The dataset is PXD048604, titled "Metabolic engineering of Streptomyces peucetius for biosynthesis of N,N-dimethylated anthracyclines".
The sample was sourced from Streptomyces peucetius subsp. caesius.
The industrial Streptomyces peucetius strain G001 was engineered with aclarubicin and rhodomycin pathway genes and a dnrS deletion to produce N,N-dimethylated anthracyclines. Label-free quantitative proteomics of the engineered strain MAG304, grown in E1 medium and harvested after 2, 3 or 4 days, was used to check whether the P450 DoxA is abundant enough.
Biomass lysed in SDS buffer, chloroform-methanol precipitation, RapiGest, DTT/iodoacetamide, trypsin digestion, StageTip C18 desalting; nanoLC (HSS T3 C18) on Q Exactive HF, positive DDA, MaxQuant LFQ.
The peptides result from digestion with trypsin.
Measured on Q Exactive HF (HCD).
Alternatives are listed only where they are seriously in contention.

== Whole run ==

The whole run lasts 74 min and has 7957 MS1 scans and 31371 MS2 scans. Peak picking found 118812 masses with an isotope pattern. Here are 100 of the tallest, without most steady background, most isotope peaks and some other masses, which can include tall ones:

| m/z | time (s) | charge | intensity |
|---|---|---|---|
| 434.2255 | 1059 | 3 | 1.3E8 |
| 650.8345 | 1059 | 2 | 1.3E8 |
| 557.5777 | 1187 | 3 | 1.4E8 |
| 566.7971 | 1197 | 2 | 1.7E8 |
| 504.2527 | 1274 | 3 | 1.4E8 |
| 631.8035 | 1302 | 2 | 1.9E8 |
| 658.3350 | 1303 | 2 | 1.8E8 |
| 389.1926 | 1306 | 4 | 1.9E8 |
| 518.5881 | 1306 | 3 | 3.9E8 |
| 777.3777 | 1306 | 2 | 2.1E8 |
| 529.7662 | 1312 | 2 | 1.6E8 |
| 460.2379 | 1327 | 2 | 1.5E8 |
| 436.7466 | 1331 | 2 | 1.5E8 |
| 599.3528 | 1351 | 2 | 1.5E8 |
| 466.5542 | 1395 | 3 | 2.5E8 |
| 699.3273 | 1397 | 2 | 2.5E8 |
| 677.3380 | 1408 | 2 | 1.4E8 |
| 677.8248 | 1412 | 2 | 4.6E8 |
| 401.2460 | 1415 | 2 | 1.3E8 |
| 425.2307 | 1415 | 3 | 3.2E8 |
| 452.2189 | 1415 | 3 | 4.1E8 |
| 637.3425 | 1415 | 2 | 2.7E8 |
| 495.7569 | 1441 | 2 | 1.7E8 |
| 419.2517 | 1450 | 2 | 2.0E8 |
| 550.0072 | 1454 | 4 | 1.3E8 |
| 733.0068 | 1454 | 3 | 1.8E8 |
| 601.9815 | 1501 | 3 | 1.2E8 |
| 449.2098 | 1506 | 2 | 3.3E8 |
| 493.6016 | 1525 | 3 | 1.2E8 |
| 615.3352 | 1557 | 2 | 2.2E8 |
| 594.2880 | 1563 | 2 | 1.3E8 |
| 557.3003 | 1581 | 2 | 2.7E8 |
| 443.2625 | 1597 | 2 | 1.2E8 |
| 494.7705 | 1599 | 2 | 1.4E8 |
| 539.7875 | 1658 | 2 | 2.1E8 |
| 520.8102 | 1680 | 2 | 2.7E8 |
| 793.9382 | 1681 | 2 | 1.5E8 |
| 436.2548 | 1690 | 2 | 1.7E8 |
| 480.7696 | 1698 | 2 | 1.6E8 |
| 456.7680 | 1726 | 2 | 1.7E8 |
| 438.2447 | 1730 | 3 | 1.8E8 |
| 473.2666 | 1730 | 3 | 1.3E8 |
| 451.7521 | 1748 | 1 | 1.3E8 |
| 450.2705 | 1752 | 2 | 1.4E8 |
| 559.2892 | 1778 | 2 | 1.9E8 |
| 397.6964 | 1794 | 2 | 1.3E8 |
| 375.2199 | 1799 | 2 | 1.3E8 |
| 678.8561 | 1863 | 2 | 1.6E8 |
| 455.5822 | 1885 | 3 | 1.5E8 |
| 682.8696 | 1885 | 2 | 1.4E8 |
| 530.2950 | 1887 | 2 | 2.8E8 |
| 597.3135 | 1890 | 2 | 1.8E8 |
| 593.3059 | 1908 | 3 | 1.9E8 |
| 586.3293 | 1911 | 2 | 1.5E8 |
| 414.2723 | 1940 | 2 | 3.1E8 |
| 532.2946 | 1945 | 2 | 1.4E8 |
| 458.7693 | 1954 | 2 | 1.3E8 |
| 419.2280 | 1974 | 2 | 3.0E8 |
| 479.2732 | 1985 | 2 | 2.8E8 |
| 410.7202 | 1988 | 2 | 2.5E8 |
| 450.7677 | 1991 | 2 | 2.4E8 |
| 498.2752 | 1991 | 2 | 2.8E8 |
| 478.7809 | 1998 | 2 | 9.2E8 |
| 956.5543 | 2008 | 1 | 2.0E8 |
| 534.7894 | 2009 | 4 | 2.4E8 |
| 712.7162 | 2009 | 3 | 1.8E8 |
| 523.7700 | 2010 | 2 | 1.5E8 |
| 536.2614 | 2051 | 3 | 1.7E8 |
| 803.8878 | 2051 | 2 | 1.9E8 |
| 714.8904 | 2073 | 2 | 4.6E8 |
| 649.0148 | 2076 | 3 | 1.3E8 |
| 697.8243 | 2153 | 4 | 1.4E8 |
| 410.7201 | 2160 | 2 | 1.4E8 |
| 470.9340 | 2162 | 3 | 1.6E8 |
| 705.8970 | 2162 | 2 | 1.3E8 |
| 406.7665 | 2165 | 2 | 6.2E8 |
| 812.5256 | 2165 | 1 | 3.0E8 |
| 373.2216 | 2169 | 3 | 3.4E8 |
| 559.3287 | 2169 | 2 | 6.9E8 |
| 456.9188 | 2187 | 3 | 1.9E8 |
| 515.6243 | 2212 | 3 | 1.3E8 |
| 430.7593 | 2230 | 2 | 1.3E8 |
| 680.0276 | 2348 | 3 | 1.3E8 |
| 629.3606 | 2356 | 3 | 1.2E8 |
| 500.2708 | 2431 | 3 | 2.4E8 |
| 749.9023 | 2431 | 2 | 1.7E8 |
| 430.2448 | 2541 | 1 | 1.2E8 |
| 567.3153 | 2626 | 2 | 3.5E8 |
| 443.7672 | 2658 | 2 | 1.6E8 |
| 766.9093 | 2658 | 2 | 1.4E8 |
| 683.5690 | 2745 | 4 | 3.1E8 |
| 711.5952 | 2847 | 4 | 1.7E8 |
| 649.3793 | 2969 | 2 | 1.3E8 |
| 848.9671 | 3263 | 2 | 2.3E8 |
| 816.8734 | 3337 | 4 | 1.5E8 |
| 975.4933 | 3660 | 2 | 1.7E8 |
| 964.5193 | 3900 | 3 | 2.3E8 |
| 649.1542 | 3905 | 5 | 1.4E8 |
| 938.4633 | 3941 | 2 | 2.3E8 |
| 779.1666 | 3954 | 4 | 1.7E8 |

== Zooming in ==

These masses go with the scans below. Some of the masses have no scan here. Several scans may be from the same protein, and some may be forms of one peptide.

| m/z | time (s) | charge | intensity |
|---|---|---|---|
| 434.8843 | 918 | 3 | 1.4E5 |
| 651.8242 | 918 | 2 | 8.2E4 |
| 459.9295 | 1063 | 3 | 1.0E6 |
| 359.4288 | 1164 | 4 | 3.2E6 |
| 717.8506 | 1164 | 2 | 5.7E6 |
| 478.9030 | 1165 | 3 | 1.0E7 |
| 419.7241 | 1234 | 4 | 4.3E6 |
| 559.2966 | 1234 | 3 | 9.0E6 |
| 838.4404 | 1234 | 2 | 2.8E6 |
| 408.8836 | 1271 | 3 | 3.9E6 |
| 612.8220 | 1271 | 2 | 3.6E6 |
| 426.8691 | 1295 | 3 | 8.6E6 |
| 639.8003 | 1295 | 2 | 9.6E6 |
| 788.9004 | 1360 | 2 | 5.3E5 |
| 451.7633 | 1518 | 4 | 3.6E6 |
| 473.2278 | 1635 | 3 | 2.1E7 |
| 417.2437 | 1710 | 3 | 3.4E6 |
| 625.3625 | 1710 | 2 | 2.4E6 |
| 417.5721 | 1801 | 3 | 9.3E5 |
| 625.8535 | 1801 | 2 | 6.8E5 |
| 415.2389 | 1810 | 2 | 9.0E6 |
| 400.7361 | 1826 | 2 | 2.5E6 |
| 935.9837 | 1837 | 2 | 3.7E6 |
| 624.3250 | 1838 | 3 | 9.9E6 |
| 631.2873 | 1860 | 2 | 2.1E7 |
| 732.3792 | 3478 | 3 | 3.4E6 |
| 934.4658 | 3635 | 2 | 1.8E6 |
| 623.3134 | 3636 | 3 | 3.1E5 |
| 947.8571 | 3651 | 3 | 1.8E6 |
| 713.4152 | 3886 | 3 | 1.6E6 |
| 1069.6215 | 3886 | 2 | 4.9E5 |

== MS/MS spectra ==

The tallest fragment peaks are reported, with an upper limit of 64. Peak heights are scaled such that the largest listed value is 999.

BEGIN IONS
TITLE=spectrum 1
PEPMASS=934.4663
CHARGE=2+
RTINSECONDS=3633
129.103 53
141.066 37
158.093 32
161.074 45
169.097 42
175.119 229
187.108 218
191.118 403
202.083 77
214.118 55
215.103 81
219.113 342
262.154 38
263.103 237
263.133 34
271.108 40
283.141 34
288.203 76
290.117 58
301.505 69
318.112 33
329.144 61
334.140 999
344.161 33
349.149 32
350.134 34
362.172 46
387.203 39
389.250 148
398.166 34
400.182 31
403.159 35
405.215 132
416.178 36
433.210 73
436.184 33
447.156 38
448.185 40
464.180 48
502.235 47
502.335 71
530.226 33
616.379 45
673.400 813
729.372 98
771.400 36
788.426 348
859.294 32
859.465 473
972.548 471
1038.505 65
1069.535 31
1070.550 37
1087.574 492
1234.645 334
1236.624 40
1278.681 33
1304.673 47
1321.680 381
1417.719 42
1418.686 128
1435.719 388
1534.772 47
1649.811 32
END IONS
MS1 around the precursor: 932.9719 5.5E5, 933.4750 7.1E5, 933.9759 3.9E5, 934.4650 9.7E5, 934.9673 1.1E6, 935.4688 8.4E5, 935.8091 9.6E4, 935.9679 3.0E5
Ranking: {"AFDVNSFDLADGNLTIR": "secure, 99%"}
Assigned peaks: y1 +R (175.119), y2 +I (288.203), y3 +T (389.250), y4 +L (502.335), y5 +N (616.379), y6 +G (673.400), y7 +D (788.426), y8 +A (859.465), y9 +L (972.548), y10 +D (1087.574), y11 +F (1234.645), y12 +S (1321.680), y13 +N (1435.719), y15 +DV (1649.811), b2 +AF (219.113), b3 +D (334.140), b4 +V (433.210), y1-NH3 (158.093), y7-NH3 (771.400), y10-NH3 (1070.550), y13-H2O (1417.719), y13-NH3 (1418.686), b5-NH3 (530.226), a2 (191.118), a4 (405.215), int(DV-CO) (187.108), int(NS) (202.083), int(VN) (214.118), int(DV) (215.103), int(FD) (263.103), int(DVN) (329.144), int(NSF) (349.149), int(SFD) (350.134), int(FDV) (362.172), int(DGNL) (400.182), int(DVNS) (416.178), int(NSFD) (464.180)

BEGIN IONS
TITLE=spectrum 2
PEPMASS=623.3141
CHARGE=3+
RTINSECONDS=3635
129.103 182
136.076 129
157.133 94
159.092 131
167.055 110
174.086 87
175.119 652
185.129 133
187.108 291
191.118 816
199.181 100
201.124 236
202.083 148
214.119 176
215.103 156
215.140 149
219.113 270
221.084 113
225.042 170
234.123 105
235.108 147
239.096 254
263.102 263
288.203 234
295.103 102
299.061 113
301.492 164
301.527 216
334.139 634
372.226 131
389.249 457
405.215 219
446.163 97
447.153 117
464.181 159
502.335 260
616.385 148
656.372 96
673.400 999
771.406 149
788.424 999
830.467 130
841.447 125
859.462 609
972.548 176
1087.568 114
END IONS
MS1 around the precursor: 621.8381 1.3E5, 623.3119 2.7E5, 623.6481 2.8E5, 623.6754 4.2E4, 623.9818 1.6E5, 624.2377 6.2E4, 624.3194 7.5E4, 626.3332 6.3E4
Same neutral mass as scan 1, at another charge and at about the same time. The peaks in common include scan 1's y3, y4, y5, y6, y7, y8, y9 and y10.
Ranking: {"AFDVNSFDLADGNLTIR": "secure, 99%"}
Assigned peaks: y1 +R (175.119), y2 +I (288.203), y3 +T (389.249), y4 +L (502.335), y5 +N (616.385), y6 +G (673.400), y7 +D (788.424), y8 +A (859.462), y9 +L (972.548), y10 +D (1087.568), b2 +AF (219.113), b3 +D (334.139), y3-NH3 (372.226), y6-NH3 (656.372), y7-NH3 (771.406), y8-H2O (841.447), a2 (191.118), int(LA-CO) (157.133), int(NS-CO) (174.086), int(LA) (185.129), int(DV-CO) (187.108), int(NS) (202.083), int(VN) (214.119), int(DV) (215.103), int(LT) (215.140), int(SF) (235.108), int(FD) (263.102), int(NSFD) (464.181)

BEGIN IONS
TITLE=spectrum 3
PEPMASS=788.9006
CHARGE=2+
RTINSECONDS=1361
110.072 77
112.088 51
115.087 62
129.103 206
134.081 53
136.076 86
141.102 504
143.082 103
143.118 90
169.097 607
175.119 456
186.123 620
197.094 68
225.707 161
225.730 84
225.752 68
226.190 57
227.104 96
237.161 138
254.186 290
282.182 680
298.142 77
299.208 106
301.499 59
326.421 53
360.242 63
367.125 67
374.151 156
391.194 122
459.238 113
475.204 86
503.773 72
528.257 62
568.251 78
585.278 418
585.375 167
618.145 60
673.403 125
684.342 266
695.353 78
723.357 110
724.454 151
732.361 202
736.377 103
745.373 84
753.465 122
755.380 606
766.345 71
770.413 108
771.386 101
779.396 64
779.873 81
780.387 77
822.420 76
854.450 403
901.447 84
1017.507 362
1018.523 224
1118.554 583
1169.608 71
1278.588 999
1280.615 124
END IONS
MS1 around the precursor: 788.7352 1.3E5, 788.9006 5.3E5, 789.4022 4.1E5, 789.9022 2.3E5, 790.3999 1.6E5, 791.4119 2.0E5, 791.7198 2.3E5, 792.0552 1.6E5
Ranking: {"LK[Carbamidomethyl]C[Carbamidomethyl]TYVAVGHSER": "favoured, 65%", "[Carbamidomethyl]-LKC[Carbamidomethyl]TYVAVGHSER": "outside chance, 10%", "anything else": "outside chance, 25%"}
Localization is not certain.
From: Triosephosphate isomerase (tpiA, A0ABY6I3E8), if the peptide is right
Assigned peaks under the best match: y1 +R (175.119), y3 +SE (391.194), y4 +H (528.257), y5 +G (585.278), y6 +V (684.342), y7 +A (755.380), y8 +V (854.450), y9 +Y (1017.507), y10 +T (1118.554), y11 +C[Carbamidomethyl] (1278.588), y12²⁺ +K[Carbamidomethyl] (732.361), b2 +LK[Carbamidomethyl] (299.208), b3 +C[Carbamidomethyl] (459.238), b5 +TY (723.357), b6 +V (822.420), y5-NH3 (568.251), b2-NH3 (282.182), a5 (695.353), parent-NH3²⁺ (780.387), H immonium (110.072), R-NH3 immonium (112.088), Y immonium (136.076)

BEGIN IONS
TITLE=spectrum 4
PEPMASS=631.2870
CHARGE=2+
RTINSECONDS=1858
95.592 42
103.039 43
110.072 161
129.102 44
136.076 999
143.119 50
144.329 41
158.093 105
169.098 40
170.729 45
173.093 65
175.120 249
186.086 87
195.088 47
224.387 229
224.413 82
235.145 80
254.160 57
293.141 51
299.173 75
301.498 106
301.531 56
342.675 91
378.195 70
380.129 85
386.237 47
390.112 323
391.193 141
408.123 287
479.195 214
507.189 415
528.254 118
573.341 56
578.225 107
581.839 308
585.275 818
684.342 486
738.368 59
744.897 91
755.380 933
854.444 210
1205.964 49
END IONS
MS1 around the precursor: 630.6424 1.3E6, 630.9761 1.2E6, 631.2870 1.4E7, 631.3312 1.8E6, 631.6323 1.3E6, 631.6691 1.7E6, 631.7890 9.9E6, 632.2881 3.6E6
Ranking: {"C[Pyro-carbamidomethyl]TYVAVGHSER": "favoured, 70%", "anything else": "outside chance, 30%"}
From: Triosephosphate isomerase (tpiA, A0ABY6I3E8), if the peptide is right
Assigned peaks: y1 +R (175.120), y3 +SE (391.193), y4 +H (528.254), y5 +G (585.275), y5²⁺ (293.141), y6 +V (684.342), y6²⁺ (342.675), y7 +A (755.380), y7²⁺ (378.195), y8 +V (854.444), b3 +C[Pyro-carbamidomethyl]TY (408.123), b4 +V (507.189), b5 +A (578.225), y1-NH3 (158.093), b3-H2O (390.112), a3 (380.129), a4 (479.195), int(GH) (195.088), H immonium (110.072), Y immonium (136.076)

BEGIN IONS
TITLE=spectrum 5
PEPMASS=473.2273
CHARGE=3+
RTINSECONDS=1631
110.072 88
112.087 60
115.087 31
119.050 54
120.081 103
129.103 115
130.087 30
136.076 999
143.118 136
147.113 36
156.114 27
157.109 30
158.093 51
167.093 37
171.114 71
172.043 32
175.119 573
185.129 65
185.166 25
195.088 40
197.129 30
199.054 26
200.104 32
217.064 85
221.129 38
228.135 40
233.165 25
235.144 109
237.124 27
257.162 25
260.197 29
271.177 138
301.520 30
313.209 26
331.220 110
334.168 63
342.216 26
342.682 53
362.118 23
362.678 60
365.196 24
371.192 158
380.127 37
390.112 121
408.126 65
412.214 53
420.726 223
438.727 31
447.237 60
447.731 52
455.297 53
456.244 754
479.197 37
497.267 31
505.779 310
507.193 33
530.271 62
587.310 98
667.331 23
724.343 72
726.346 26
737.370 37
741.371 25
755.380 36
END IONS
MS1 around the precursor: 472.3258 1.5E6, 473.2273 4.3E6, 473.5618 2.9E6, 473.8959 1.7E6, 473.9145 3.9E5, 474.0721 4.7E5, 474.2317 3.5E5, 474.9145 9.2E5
Ranking: {"C[Pyro-carbamidomethyl]TYVAVGHSERR": "favoured, 75%", "anything else": "outside chance, 25%"}
From: Triosephosphate isomerase (tpiA, A0ABY6I3E8), if the peptide is right
Assigned peaks: y1 +R (175.119), y2 +R (331.220), y5²⁺ +HSE (342.682), y6 +G (741.371), y6²⁺ (371.192), y7²⁺ +V (420.726), y8²⁺ +A (456.244), y9²⁺ +V (505.779), y10²⁺ +Y (587.310), b3 +C[Pyro-carbamidomethyl]TY (408.126), b4 +V (507.193), y1-H2O (157.109), y1-NH3 (158.093), y2-H2O (313.209), y4-NH3 (530.271), y5-NH3 (667.331), y5-NH3²⁺ (334.168), y6-NH3 (724.343), y6-NH3²⁺ (362.678), y7-NH3²⁺ (412.214), y8-H2O²⁺ (447.237), y8-NH3²⁺ (447.731), y9-NH3²⁺ (497.267), b3-H2O (390.112), a2 (217.064), a3 (380.127), a4 (479.197), int(VA-CO) (143.118), int(GH-CO) (167.093), int(VA) (171.114), int(GH) (195.088), int(AVG) (228.135), int(AVGH) (365.196), H immonium (110.072), R-NH3 immonium (112.087), Y immonium (136.076)

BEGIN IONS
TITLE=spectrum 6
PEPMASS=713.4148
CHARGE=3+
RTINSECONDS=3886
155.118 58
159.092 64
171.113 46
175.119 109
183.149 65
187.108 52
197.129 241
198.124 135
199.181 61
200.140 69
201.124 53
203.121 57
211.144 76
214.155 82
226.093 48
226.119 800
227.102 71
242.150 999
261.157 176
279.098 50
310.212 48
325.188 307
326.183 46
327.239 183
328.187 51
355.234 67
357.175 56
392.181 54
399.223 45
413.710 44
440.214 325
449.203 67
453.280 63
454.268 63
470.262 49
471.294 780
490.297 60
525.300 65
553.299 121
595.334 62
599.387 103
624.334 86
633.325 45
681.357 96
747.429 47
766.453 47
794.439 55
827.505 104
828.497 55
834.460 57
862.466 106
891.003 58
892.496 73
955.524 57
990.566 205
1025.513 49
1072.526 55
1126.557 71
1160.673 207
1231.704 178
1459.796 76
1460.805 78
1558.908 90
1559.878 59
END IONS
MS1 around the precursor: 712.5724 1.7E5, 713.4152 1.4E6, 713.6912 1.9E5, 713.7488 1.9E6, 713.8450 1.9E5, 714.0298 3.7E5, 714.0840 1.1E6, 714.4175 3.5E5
Ranking: {"AGLLPQVDLAGIYDLKPLNK": "secure, 99%"}
Assigned peaks: y2 +NK (261.157), y4 +PL (471.294), y5 +K (599.387), y7 +DL (827.505), y8 +Y (990.566), y10 +GI (1160.673), y11 +A (1231.704), y13 +DL (1459.796), y14 +V (1558.908), y16²⁺ +PQ (892.496), b3 +AGL (242.150), b4 +L (355.234), b8 (794.439), b16²⁺ (834.460), y4-H2O (453.280), y4-NH3 (454.268), a3 (214.155), a4 (327.239), int(GL) (171.113), int(LP-CO) (183.149), int(PQ-CO) (198.124), int(LP) (211.144), int(PQ) (226.119), int(YD) (279.098), int(PQV) (325.188), int(VDL) (328.187), int(DLAG) (357.175), int(IYD) (392.181), int(VDLA) (399.223), int(PQVD) (440.214), int(GIYD) (449.203), int(PQVDL) (553.299), int(PQVDLA) (624.334), y13 isotope (1460.805)

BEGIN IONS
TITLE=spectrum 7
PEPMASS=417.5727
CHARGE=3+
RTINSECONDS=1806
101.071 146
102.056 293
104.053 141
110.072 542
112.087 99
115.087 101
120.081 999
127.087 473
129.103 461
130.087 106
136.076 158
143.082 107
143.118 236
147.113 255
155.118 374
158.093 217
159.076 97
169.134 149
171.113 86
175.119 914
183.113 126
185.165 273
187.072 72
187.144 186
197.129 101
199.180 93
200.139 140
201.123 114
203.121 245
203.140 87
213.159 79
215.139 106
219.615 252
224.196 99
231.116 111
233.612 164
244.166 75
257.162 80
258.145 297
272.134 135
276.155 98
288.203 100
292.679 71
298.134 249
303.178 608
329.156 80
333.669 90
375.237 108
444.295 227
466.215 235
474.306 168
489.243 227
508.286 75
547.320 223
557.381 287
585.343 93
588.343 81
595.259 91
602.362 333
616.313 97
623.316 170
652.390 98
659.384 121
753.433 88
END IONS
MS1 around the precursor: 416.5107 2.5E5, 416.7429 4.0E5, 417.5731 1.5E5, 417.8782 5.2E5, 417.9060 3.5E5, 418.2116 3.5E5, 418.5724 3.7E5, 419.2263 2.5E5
Ranking: {"RN[Deamidated]GHEVLAVVR": "probable, 90%"}
Assigned peaks: y1 +R (175.119), y4 +AVV (444.295), y5 +L (557.381), b2 +RN[Deamidated] (272.134), b3 +G (329.156), b4 +H (466.215), b4²⁺ (233.612), b5 +E (595.259), b5²⁺ (298.134), y1-NH3 (158.093), y2-NH3 (257.162), E immonium (102.056), H immonium (110.072), R-NH3 immonium (112.087)

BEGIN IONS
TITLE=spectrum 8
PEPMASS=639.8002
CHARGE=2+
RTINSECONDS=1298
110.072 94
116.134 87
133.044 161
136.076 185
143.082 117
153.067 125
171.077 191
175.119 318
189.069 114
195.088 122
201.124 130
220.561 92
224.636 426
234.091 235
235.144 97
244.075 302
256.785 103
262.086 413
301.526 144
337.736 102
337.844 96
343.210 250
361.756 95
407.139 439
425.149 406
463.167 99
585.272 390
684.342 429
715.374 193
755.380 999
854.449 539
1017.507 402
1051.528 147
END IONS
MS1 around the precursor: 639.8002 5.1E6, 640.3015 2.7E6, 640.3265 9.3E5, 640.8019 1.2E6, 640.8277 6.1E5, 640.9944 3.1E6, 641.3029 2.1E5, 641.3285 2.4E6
Ranking: {"C[Carbamidomethyl]TYVAVGHSER": "secure, 99%"}
From: Triosephosphate isomerase (tpiA, A0ABY6I3E8)
Assigned peaks: y1 +R (175.119), y5 (585.272), y6 +V (684.342), y7 +A (755.380), y8 +V (854.449), y9 +Y (1017.507), b2 +C[Carbamidomethyl]T (262.086), b3 +Y (425.149), b2-H2O (244.075), b3-H2O (407.139), a1 (133.044), a2 (234.091), int(GH) (195.088), H immonium (110.072), Y immonium (136.076)

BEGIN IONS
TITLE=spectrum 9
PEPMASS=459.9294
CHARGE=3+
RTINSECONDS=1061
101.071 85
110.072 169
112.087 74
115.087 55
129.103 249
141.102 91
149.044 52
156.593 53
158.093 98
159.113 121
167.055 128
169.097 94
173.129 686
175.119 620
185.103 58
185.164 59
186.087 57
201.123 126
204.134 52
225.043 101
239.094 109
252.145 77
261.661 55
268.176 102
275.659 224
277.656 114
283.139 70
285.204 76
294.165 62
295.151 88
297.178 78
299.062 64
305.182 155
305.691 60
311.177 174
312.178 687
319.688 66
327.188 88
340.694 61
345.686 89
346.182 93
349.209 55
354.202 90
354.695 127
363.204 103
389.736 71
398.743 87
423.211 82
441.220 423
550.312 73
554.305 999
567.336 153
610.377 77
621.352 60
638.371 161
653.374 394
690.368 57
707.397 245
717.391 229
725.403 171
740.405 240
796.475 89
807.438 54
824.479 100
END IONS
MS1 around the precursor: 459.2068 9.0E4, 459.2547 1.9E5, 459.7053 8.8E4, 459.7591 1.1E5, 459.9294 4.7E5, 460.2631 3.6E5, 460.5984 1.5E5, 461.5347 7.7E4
Ranking: no peptide assigned

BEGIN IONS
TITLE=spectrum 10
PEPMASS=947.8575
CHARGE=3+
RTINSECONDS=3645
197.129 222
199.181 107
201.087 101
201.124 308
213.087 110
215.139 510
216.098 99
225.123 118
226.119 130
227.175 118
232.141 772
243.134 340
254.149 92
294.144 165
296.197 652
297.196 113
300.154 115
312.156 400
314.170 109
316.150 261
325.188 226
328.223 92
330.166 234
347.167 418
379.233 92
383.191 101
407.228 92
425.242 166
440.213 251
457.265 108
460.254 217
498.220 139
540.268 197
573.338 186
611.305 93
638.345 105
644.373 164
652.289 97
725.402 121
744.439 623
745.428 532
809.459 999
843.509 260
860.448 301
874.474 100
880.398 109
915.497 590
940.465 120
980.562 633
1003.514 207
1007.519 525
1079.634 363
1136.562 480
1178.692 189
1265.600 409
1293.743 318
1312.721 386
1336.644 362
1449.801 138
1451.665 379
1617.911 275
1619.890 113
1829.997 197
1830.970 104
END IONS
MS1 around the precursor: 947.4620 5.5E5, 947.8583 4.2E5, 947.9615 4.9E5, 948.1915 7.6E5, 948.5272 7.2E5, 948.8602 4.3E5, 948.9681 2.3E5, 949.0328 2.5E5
Ranking: {"VTLLEANTGLPDPAGVDVVHVGTAVQLR": "probable, 90%"}
Assigned peaks: y7 (744.439), y8 +V (843.509), y9 +H (980.562), y10 +V (1079.634), y11 +V (1178.692), y12 +D (1293.743), y14 +GV (1449.801), y14²⁺ (725.402), y16 +PA (1617.911), y16²⁺ (809.459), y18 +PD (1829.997), y18²⁺ (915.497), b2 +VT (201.124), y26-NH3²⁺ (1312.721), b3-H2O (296.197), int(PAG) (226.119), int(LEA) (314.170), int(PAGV) (325.188), int(TLL) (328.223), int(GLPD) (383.191), int(PAGVD) (440.213), int(TLLE) (457.265)
Probably mixed in: ELSLDAEEFDTALIDGR (2+), giving y2 (232.141), b2 (243.134), b3 (330.166), y3 (347.167), y4 (460.254), y5 (573.338), y6 (644.373), y8 (860.448), y9 (1007.519), y10 (1136.562), y11 (1265.600), y12 (1336.644), y13 (1451.665)

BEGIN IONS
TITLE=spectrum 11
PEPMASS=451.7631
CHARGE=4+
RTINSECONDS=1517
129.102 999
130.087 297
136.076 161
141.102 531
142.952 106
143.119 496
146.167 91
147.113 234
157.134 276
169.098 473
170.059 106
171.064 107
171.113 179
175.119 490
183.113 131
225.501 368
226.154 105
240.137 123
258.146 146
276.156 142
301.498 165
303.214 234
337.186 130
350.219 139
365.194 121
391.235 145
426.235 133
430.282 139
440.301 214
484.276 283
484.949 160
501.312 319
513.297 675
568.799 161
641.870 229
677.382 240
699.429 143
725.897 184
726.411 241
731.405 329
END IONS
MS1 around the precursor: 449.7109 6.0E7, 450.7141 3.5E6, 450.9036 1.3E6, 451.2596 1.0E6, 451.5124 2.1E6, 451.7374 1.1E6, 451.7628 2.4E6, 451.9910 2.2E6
Ranking: {"LAPAPAKEPTQPLTGRR at M+1": "probable, 90%"}
Assigned peaks: y1 +R (175.119), y3³⁺ +GR (130.087), y6 +PLT (699.429), y6²⁺ (350.219), y9²⁺ +PTQ (513.297), y11²⁺ +KE (641.870), y12²⁺ +A (677.382), y13²⁺ +P (725.897), y13³⁺ (484.276), a2 (157.134), int(APA) (240.137), int(APAP) (337.186), int(PAKE) (426.235)

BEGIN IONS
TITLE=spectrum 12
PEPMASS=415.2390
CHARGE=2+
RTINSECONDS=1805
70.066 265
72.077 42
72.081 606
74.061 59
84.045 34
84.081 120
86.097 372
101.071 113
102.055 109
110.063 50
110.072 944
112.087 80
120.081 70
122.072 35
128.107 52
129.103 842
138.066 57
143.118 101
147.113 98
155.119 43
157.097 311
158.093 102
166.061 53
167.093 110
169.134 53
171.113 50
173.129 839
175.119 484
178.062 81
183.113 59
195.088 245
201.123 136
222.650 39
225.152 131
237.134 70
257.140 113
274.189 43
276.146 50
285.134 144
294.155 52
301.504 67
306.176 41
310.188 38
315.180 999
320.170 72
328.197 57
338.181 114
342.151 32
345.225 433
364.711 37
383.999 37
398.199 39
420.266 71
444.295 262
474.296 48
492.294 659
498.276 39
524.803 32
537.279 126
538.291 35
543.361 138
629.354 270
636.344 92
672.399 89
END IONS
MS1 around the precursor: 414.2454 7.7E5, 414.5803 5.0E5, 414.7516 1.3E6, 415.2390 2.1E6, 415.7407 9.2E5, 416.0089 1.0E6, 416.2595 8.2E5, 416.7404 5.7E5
Ranking: {"TVHFGIR": "secure, 99%"}
Assigned peaks: y1 +R (175.119), y3 +GI (345.225), y4 +F (492.294), y5 +H (629.354), y5²⁺ (315.180), y6²⁺ +V (364.711), b2 +TV (201.123), b3 +H (338.181), y1-NH3 (158.093), y3-NH3 (328.197), b2-H2O (183.113), b3-H2O (320.170), a1 (74.061), a2 (173.129), a3 (310.188), int(GI-CO) (143.118), int(GI) (171.113), int(VH) (237.134), int(HF-CO) (257.140), int(HF) (285.134), V immonium (72.081), L/I immonium (86.097), H immonium (110.072), R-NH3 immonium (112.087), F immonium (120.081)

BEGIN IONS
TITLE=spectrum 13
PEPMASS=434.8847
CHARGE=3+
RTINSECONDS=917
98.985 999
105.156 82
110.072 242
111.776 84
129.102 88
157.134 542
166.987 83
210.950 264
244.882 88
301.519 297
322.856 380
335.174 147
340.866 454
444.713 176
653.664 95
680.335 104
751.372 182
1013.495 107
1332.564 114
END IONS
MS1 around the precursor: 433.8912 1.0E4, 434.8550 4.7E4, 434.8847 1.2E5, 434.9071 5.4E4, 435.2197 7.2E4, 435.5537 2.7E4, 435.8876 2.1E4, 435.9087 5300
Ranking: {"AITEHAHAHGMK": "probable, 90%"}
Assigned peaks: y3 +GMK (335.174), y6 +HAH (680.335), y7 +A (751.372), y8²⁺ +H (444.713), y1-H2O (129.102), a2 (157.134), H immonium (110.072)

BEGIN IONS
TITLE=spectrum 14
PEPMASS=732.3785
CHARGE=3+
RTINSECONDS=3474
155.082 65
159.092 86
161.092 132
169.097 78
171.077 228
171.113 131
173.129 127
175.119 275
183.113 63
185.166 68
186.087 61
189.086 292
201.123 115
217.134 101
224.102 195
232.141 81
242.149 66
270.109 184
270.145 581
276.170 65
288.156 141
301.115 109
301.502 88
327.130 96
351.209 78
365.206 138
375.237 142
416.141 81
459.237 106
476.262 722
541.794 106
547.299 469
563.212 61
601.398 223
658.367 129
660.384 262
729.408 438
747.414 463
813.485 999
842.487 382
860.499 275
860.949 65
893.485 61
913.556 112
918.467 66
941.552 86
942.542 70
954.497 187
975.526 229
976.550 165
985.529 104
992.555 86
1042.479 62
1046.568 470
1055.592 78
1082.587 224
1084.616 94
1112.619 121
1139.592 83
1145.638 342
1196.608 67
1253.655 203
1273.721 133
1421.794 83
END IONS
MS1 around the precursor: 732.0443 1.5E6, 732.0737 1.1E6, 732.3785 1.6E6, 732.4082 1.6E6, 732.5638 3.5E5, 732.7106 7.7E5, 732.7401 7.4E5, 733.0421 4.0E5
Ranking: {"STVAN[Deamidated]GQDFKVADLSLAPFGR at M+1": "probable, 90%"}
Assigned peaks: y1 +R (175.119), y2 +G (232.141), y4 +PF (476.262), y5 +A (547.299), y6 +L (660.384), y7 +S (747.414), y8 +L (860.499), y9 +D (975.526), y10 +A (1046.568), y11 +V (1145.638), y12 +K (1273.721), y16²⁺ (860.949), y17²⁺ +N[Deamidated] (918.467), b2 +ST (189.086), b3 +V (288.156), y4-NH3 (459.237), y7-H2O (729.408), y7-H2O²⁺ (365.206), y8-H2O (842.487), b2-H2O (171.077), b3-H2O (270.145), a2 (161.092), int(AP) (169.097), int(VA) (171.113), int(TV-CO) (173.129), int(TV-H2O) (183.113), int(GQ) (186.087), int(TV) (201.123), int(FK) (276.170), int(N[Deamidated]GQ) (301.115), int(FKV) (375.237), int(N[Deamidated]GQD) (416.141)

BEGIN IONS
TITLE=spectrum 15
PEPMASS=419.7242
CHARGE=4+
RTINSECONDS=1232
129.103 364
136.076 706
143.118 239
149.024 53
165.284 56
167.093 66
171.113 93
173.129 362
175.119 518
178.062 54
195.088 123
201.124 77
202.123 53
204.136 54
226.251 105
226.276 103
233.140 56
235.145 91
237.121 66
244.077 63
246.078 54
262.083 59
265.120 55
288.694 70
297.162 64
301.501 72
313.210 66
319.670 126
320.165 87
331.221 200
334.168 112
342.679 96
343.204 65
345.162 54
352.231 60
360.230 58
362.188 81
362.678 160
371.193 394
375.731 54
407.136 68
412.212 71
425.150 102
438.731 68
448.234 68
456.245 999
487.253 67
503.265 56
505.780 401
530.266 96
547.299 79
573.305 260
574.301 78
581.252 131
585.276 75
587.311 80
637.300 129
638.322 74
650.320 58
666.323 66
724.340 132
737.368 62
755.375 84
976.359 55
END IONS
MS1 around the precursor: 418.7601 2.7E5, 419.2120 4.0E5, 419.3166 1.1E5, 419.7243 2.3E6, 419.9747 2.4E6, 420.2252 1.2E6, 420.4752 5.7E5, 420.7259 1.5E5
Ranking: {"LKC[Carbamidomethyl]TYVAVGHSERR": "secure, 99%"}
From: Triosephosphate isomerase (tpiA, A0ABY6I3E8)
Assigned peaks: y1 +R (175.119), y2 +R (331.221), y4 +SE (547.299), y5²⁺ +H (342.679), y6²⁺ +G (371.193), y8²⁺ +AV (456.245), y9²⁺ +V (505.780), y10²⁺ +Y (587.311), b4 (503.265), b5 +Y (666.323), y2-H2O (313.210), y4-NH3 (530.266), y5-NH3²⁺ (334.168), y6-H2O²⁺ (362.188), y6-NH3²⁺ (362.678), y7-NH3²⁺ (412.212), int(VA-CO) (143.118), int(GH-CO) (167.093), int(VA) (171.113), int(GH) (195.088), int(TY) (265.120), int(C[Carbamidomethyl]TY-H2O) (407.136), int(C[Carbamidomethyl]TY) (425.150), Y immonium (136.076)

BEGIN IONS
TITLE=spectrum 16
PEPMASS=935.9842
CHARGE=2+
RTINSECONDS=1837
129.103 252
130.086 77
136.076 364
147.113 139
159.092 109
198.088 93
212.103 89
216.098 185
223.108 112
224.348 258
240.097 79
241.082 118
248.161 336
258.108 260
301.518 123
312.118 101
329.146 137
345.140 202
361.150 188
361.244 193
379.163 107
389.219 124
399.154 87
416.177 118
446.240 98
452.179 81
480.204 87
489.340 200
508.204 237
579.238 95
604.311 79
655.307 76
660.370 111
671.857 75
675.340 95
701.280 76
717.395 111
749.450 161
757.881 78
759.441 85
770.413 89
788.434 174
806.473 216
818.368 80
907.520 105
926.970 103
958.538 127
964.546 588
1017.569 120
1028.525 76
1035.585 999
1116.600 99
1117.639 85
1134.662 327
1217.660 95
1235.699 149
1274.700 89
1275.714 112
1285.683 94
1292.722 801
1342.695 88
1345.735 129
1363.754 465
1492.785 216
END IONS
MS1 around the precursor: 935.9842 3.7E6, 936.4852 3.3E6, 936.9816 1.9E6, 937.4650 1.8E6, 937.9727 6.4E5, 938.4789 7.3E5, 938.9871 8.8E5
Ranking: {"YSQEAGTVAGTGPYKITK": "secure, 99%"}
Assigned peaks: y1 +K (147.113), y2 +T (248.161), y3 +I (361.244), y4 +K (489.340), y6 +PY (749.450), y7 +G (806.473), y8 +T (907.520), y9 +G (964.546), y10 +A (1035.585), y11 +V (1134.662), y12 +T (1235.699), y13 +G (1292.722), y14 +A (1363.754), y15 +E (1492.785), b3 +YSQ (379.163), b4 +E (508.204), b5 +A (579.238), y1-H2O (129.103), y1-NH3 (130.086), y10-H2O (1017.569), y11-NH3 (1117.639), y13-H2O (1274.700), y14-H2O (1345.735), b3-H2O (361.150), b8-H2O (818.368), a2 (223.108), parent-H2O²⁺ (926.970), int(SQ-H2O) (198.088), int(SQ) (216.098), int(QE-H2O) (240.097), int(QE) (258.108), int(QEA) (329.146), int(SQE) (345.140), int(PYK) (389.219), int(SQEA) (416.177), int(GPYK) (446.240), Y immonium (136.076), y13-H2O isotope (1275.714)

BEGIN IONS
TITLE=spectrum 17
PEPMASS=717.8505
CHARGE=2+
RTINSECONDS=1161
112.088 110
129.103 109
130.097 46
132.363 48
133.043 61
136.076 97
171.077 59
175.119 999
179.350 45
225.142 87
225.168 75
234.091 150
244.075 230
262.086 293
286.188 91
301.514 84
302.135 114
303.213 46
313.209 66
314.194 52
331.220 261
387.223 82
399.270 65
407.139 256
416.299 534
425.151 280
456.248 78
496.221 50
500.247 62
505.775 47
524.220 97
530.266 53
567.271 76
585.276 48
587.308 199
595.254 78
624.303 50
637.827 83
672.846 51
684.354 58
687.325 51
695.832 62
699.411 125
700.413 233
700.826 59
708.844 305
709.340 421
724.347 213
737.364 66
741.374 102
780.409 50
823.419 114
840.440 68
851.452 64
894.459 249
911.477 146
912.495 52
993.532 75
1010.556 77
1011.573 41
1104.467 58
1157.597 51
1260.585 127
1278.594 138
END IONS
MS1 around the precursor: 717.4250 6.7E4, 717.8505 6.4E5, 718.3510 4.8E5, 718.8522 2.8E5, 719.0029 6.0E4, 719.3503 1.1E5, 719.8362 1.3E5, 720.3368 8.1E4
Relative to scan 8, this peptide measures about 156.10 Da heavier. The peaks in common include that scan's b2, b3 and y1. Moved by the same mass: that scan's y5 to 741.374 (y6 here), y6 to 840.440 (y7 here), y7 to 911.477 (y8 here), y8 to 1010.556 (y9 here).
Ranking: {"C[Carbamidomethyl]TYVAVGHSERR": "secure, 99%"}
From: Triosephosphate isomerase (tpiA, A0ABY6I3E8)
Assigned peaks: y1 +R (175.119), y2 +R (331.220), y5 +HSE (684.354), y6 +G (741.374), y7 +V (840.440), y8 +A (911.477), y8²⁺ (456.248), y9 +V (1010.556), y9²⁺ (505.775), y10²⁺ +Y (587.308), y11²⁺ +T (637.827), b2 +C[Carbamidomethyl]T (262.086), b3 +Y (425.151), b4 +V (524.220), b5 +A (595.254), b10 (1104.467), b11 +R (1260.585), y2-H2O (313.209), y2-NH3 (314.194), y4-NH3 (530.266), y6-NH3 (724.347), y7-NH3 (823.419), y8-NH3 (894.459), y9-NH3 (993.532), b2-H2O (244.075), b3-H2O (407.139), a1 (133.043), a2 (234.091), a4 (496.221), parent-H2O²⁺ (708.844), parent-NH3²⁺ (709.340), R-NH3 immonium (112.088), Y immonium (136.076)

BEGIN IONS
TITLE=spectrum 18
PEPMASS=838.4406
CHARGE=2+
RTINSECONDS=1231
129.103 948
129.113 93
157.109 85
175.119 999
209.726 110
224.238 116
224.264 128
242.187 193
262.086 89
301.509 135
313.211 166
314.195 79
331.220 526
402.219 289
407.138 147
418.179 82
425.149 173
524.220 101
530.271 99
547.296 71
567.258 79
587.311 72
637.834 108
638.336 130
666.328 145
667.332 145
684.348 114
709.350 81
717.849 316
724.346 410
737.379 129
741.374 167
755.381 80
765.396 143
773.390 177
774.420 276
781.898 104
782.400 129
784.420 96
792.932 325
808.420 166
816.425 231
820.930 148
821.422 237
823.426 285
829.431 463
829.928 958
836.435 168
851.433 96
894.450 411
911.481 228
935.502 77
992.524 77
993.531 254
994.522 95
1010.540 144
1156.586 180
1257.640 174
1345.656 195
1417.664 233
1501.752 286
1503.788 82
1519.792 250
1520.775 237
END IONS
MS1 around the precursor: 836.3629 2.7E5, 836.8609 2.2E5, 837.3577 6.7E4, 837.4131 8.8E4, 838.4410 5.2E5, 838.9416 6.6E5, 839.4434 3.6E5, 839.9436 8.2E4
Same neutral mass as scan 15, in a different charge state and at about the same time. The peaks in common include that scan's b5, y1, y2, y4 and y10²⁺.
Ranking: {"LKC[Carbamidomethyl]TYVAVGHSERR": "secure, 99%"}
From: Triosephosphate isomerase (tpiA, A0ABY6I3E8)
Assigned peaks: y1 +R (175.119), y2 +R (331.220), y4 +SE (547.296), y5 +H (684.348), y6 +G (741.374), y8 +AV (911.481), y9 +V (1010.540), y10²⁺ +Y (587.311), y11²⁺ +T (637.834), y12²⁺ +C[Carbamidomethyl] (717.849), y13²⁺ +K (781.898), b2 +LK (242.187), b3 +C[Carbamidomethyl] (402.219), b5 +TY (666.328), b6 +V (765.396), b7 +A (836.435), b8 +V (935.502), b9 +G (992.524), b12 +HSE (1345.656), b13 +R (1501.752), y1-H2O (157.109), y2-H2O (313.211), y2-NH3 (314.195), y4-NH3 (530.271), y5-NH3 (667.332), y6-NH3 (724.346), y8-NH3 (894.450), y9-NH3 (993.531), y10-NH3 (1156.586), y11-NH3 (1257.640), y12-NH3 (1417.664), y13-NH3²⁺ (773.390), a5 (638.336), parent-H2O²⁺ (829.431), parent-NH3²⁺ (829.928), int(C[Carbamidomethyl]T) (262.086), int(C[Carbamidomethyl]TY-H2O) (407.138), int(C[Carbamidomethyl]TY) (425.149), int(C[Carbamidomethyl]TYV) (524.220), R immonium (129.113), y13²⁺ isotope (782.400)

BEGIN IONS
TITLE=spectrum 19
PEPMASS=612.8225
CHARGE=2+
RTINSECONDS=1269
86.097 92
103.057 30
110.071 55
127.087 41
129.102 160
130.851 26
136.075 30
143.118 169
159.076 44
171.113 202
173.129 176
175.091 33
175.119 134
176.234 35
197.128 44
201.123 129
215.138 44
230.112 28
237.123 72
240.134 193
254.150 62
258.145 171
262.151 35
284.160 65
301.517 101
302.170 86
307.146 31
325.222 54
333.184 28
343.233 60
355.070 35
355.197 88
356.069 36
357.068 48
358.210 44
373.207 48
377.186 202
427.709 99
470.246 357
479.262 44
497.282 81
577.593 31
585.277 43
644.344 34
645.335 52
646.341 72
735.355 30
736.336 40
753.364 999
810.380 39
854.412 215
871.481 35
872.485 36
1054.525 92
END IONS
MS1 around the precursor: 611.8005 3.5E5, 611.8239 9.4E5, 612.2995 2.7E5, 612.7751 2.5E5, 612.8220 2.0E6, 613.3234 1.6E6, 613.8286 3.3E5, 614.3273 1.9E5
Ranking: {"VASLTPADHASR": "secure, 99%"}
Assigned peaks: y1 +R (175.119), y2 +S (262.151), y4 +HA (470.246), y5 +D (585.277), y7 +PA (753.364), y7²⁺ (377.186), y8 +T (854.412), y8²⁺ (427.709), y10 +SL (1054.525), b2 +VA (171.113), b3 +S (258.145), y7-H2O (735.355), y7-NH3 (736.336), b3-H2O (240.134), a2 (143.118), int(AS) (159.076), int(SL-CO) (173.129), int(LT-H2O) (197.128), int(SL) (201.123), int(LT) (215.138), int(SLT-H2O) (284.160), int(SLT) (302.170), int(ASLT) (373.207), L/I immonium (86.097), H immonium (110.071)

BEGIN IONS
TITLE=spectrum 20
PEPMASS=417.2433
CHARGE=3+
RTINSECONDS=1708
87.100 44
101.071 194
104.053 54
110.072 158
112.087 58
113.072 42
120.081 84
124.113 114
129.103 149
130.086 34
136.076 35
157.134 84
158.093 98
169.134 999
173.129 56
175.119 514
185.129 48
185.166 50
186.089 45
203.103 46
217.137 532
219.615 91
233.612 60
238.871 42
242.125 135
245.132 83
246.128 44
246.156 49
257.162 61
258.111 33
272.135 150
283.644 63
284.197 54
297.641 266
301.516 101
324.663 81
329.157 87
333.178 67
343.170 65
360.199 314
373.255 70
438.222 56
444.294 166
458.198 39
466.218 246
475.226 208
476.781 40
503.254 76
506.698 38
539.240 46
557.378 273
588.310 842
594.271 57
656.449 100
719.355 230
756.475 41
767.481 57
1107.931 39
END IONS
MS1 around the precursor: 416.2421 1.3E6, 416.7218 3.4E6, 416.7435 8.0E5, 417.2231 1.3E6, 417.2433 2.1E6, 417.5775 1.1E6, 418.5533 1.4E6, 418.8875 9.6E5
Against scan 7, the neutral mass is about 0.99 Da lighter. Shared peaks include scan 7's y1, y4 and y5. Shifted by that mass, divided by the ion's charge: that scan's b5 to 594.271, b5²⁺ to 297.641.
Ranking: {"RNGHEVLAVVR": "secure, 99%"}
Assigned peaks: y1 +R (175.119), y3 +VV (373.255), y4 +A (444.294), y5 +L (557.378), y6 +V (656.449), b5 (594.271), b5²⁺ (297.641), y1-NH3 (158.093), y2-NH3 (257.162), y7-H2O (767.481), int(VLA) (284.197), H immonium (110.072), R-NH3 immonium (112.087)
Probably mixed in: LMLDNAR (2+), giving b2 (245.132), y2 (246.156), y3 (360.199), y4 (475.226), y5 (588.310), y6 (719.355)

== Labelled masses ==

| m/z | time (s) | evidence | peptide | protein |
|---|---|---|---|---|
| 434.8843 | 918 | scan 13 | AITEHAHAHGMK | - |
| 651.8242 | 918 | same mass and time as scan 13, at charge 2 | AITEHAHAHGMK | - |
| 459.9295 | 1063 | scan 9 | unlabelled | - |
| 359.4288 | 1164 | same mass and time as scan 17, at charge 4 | C[Carbamidomethyl]TYVAVGHSERR | tpiA |
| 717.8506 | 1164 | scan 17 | C[Carbamidomethyl]TYVAVGHSERR | tpiA |
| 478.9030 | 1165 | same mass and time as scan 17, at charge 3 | C[Carbamidomethyl]TYVAVGHSERR | tpiA |
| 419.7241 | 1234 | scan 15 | LKC[Carbamidomethyl]TYVAVGHSERR | tpiA |
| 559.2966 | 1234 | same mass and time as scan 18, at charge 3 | LKC[Carbamidomethyl]TYVAVGHSERR | tpiA |
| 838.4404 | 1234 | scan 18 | LKC[Carbamidomethyl]TYVAVGHSERR | tpiA |
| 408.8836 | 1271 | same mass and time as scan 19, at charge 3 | VASLTPADHASR | - |
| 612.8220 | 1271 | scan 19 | VASLTPADHASR | - |
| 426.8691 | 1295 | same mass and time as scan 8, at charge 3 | C[Carbamidomethyl]TYVAVGHSER | tpiA |
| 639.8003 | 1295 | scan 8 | C[Carbamidomethyl]TYVAVGHSER | tpiA |
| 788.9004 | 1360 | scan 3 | LK[Carbamidomethyl]C[Carbamidomethyl]TYVAVGHSER (uncertain) | tpiA, if the peptide is right |
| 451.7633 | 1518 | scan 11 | LAPAPAKEPTQPLTGRR at M+1 | - |
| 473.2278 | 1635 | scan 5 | C[Pyro-carbamidomethyl]TYVAVGHSERR (uncertain) | tpiA, if the peptide is right |
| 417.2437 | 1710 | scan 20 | RNGHEVLAVVR | - |
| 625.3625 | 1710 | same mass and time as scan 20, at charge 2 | RNGHEVLAVVR | - |
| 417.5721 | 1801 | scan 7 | RN[Deamidated]GHEVLAVVR | - |
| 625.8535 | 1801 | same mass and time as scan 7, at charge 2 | RN[Deamidated]GHEVLAVVR | - |
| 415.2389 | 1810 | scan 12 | TVHFGIR | - |
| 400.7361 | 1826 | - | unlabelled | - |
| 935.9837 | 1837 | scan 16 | YSQEAGTVAGTGPYKITK | - |
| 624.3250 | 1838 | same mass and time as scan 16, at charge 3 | YSQEAGTVAGTGPYKITK | - |
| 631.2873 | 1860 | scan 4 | C[Pyro-carbamidomethyl]TYVAVGHSER (uncertain) | tpiA, if the peptide is right |
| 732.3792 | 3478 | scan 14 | STVAN[Deamidated]GQDFKVADLSLAPFGR at M+1 | - |
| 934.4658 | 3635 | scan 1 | AFDVNSFDLADGNLTIR | - |
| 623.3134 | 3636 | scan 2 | AFDVNSFDLADGNLTIR | - |
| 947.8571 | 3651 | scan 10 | VTLLEANTGLPDPAGVDVVHVGTAVQLR | - |
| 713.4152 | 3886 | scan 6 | AGLLPQVDLAGIYDLKPLNK | - |
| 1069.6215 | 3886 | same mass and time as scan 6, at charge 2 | AGLLPQVDLAGIYDLKPLNK | - |

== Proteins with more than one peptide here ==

- Scans 8, 15, 17 and 18: 3 peptides of Triosephosphate isomerase (tpiA, A0ABY6I3E8). These scans cover residues 92-105 of its 258 residues. Scans 3, 4 and 5 may belong here too.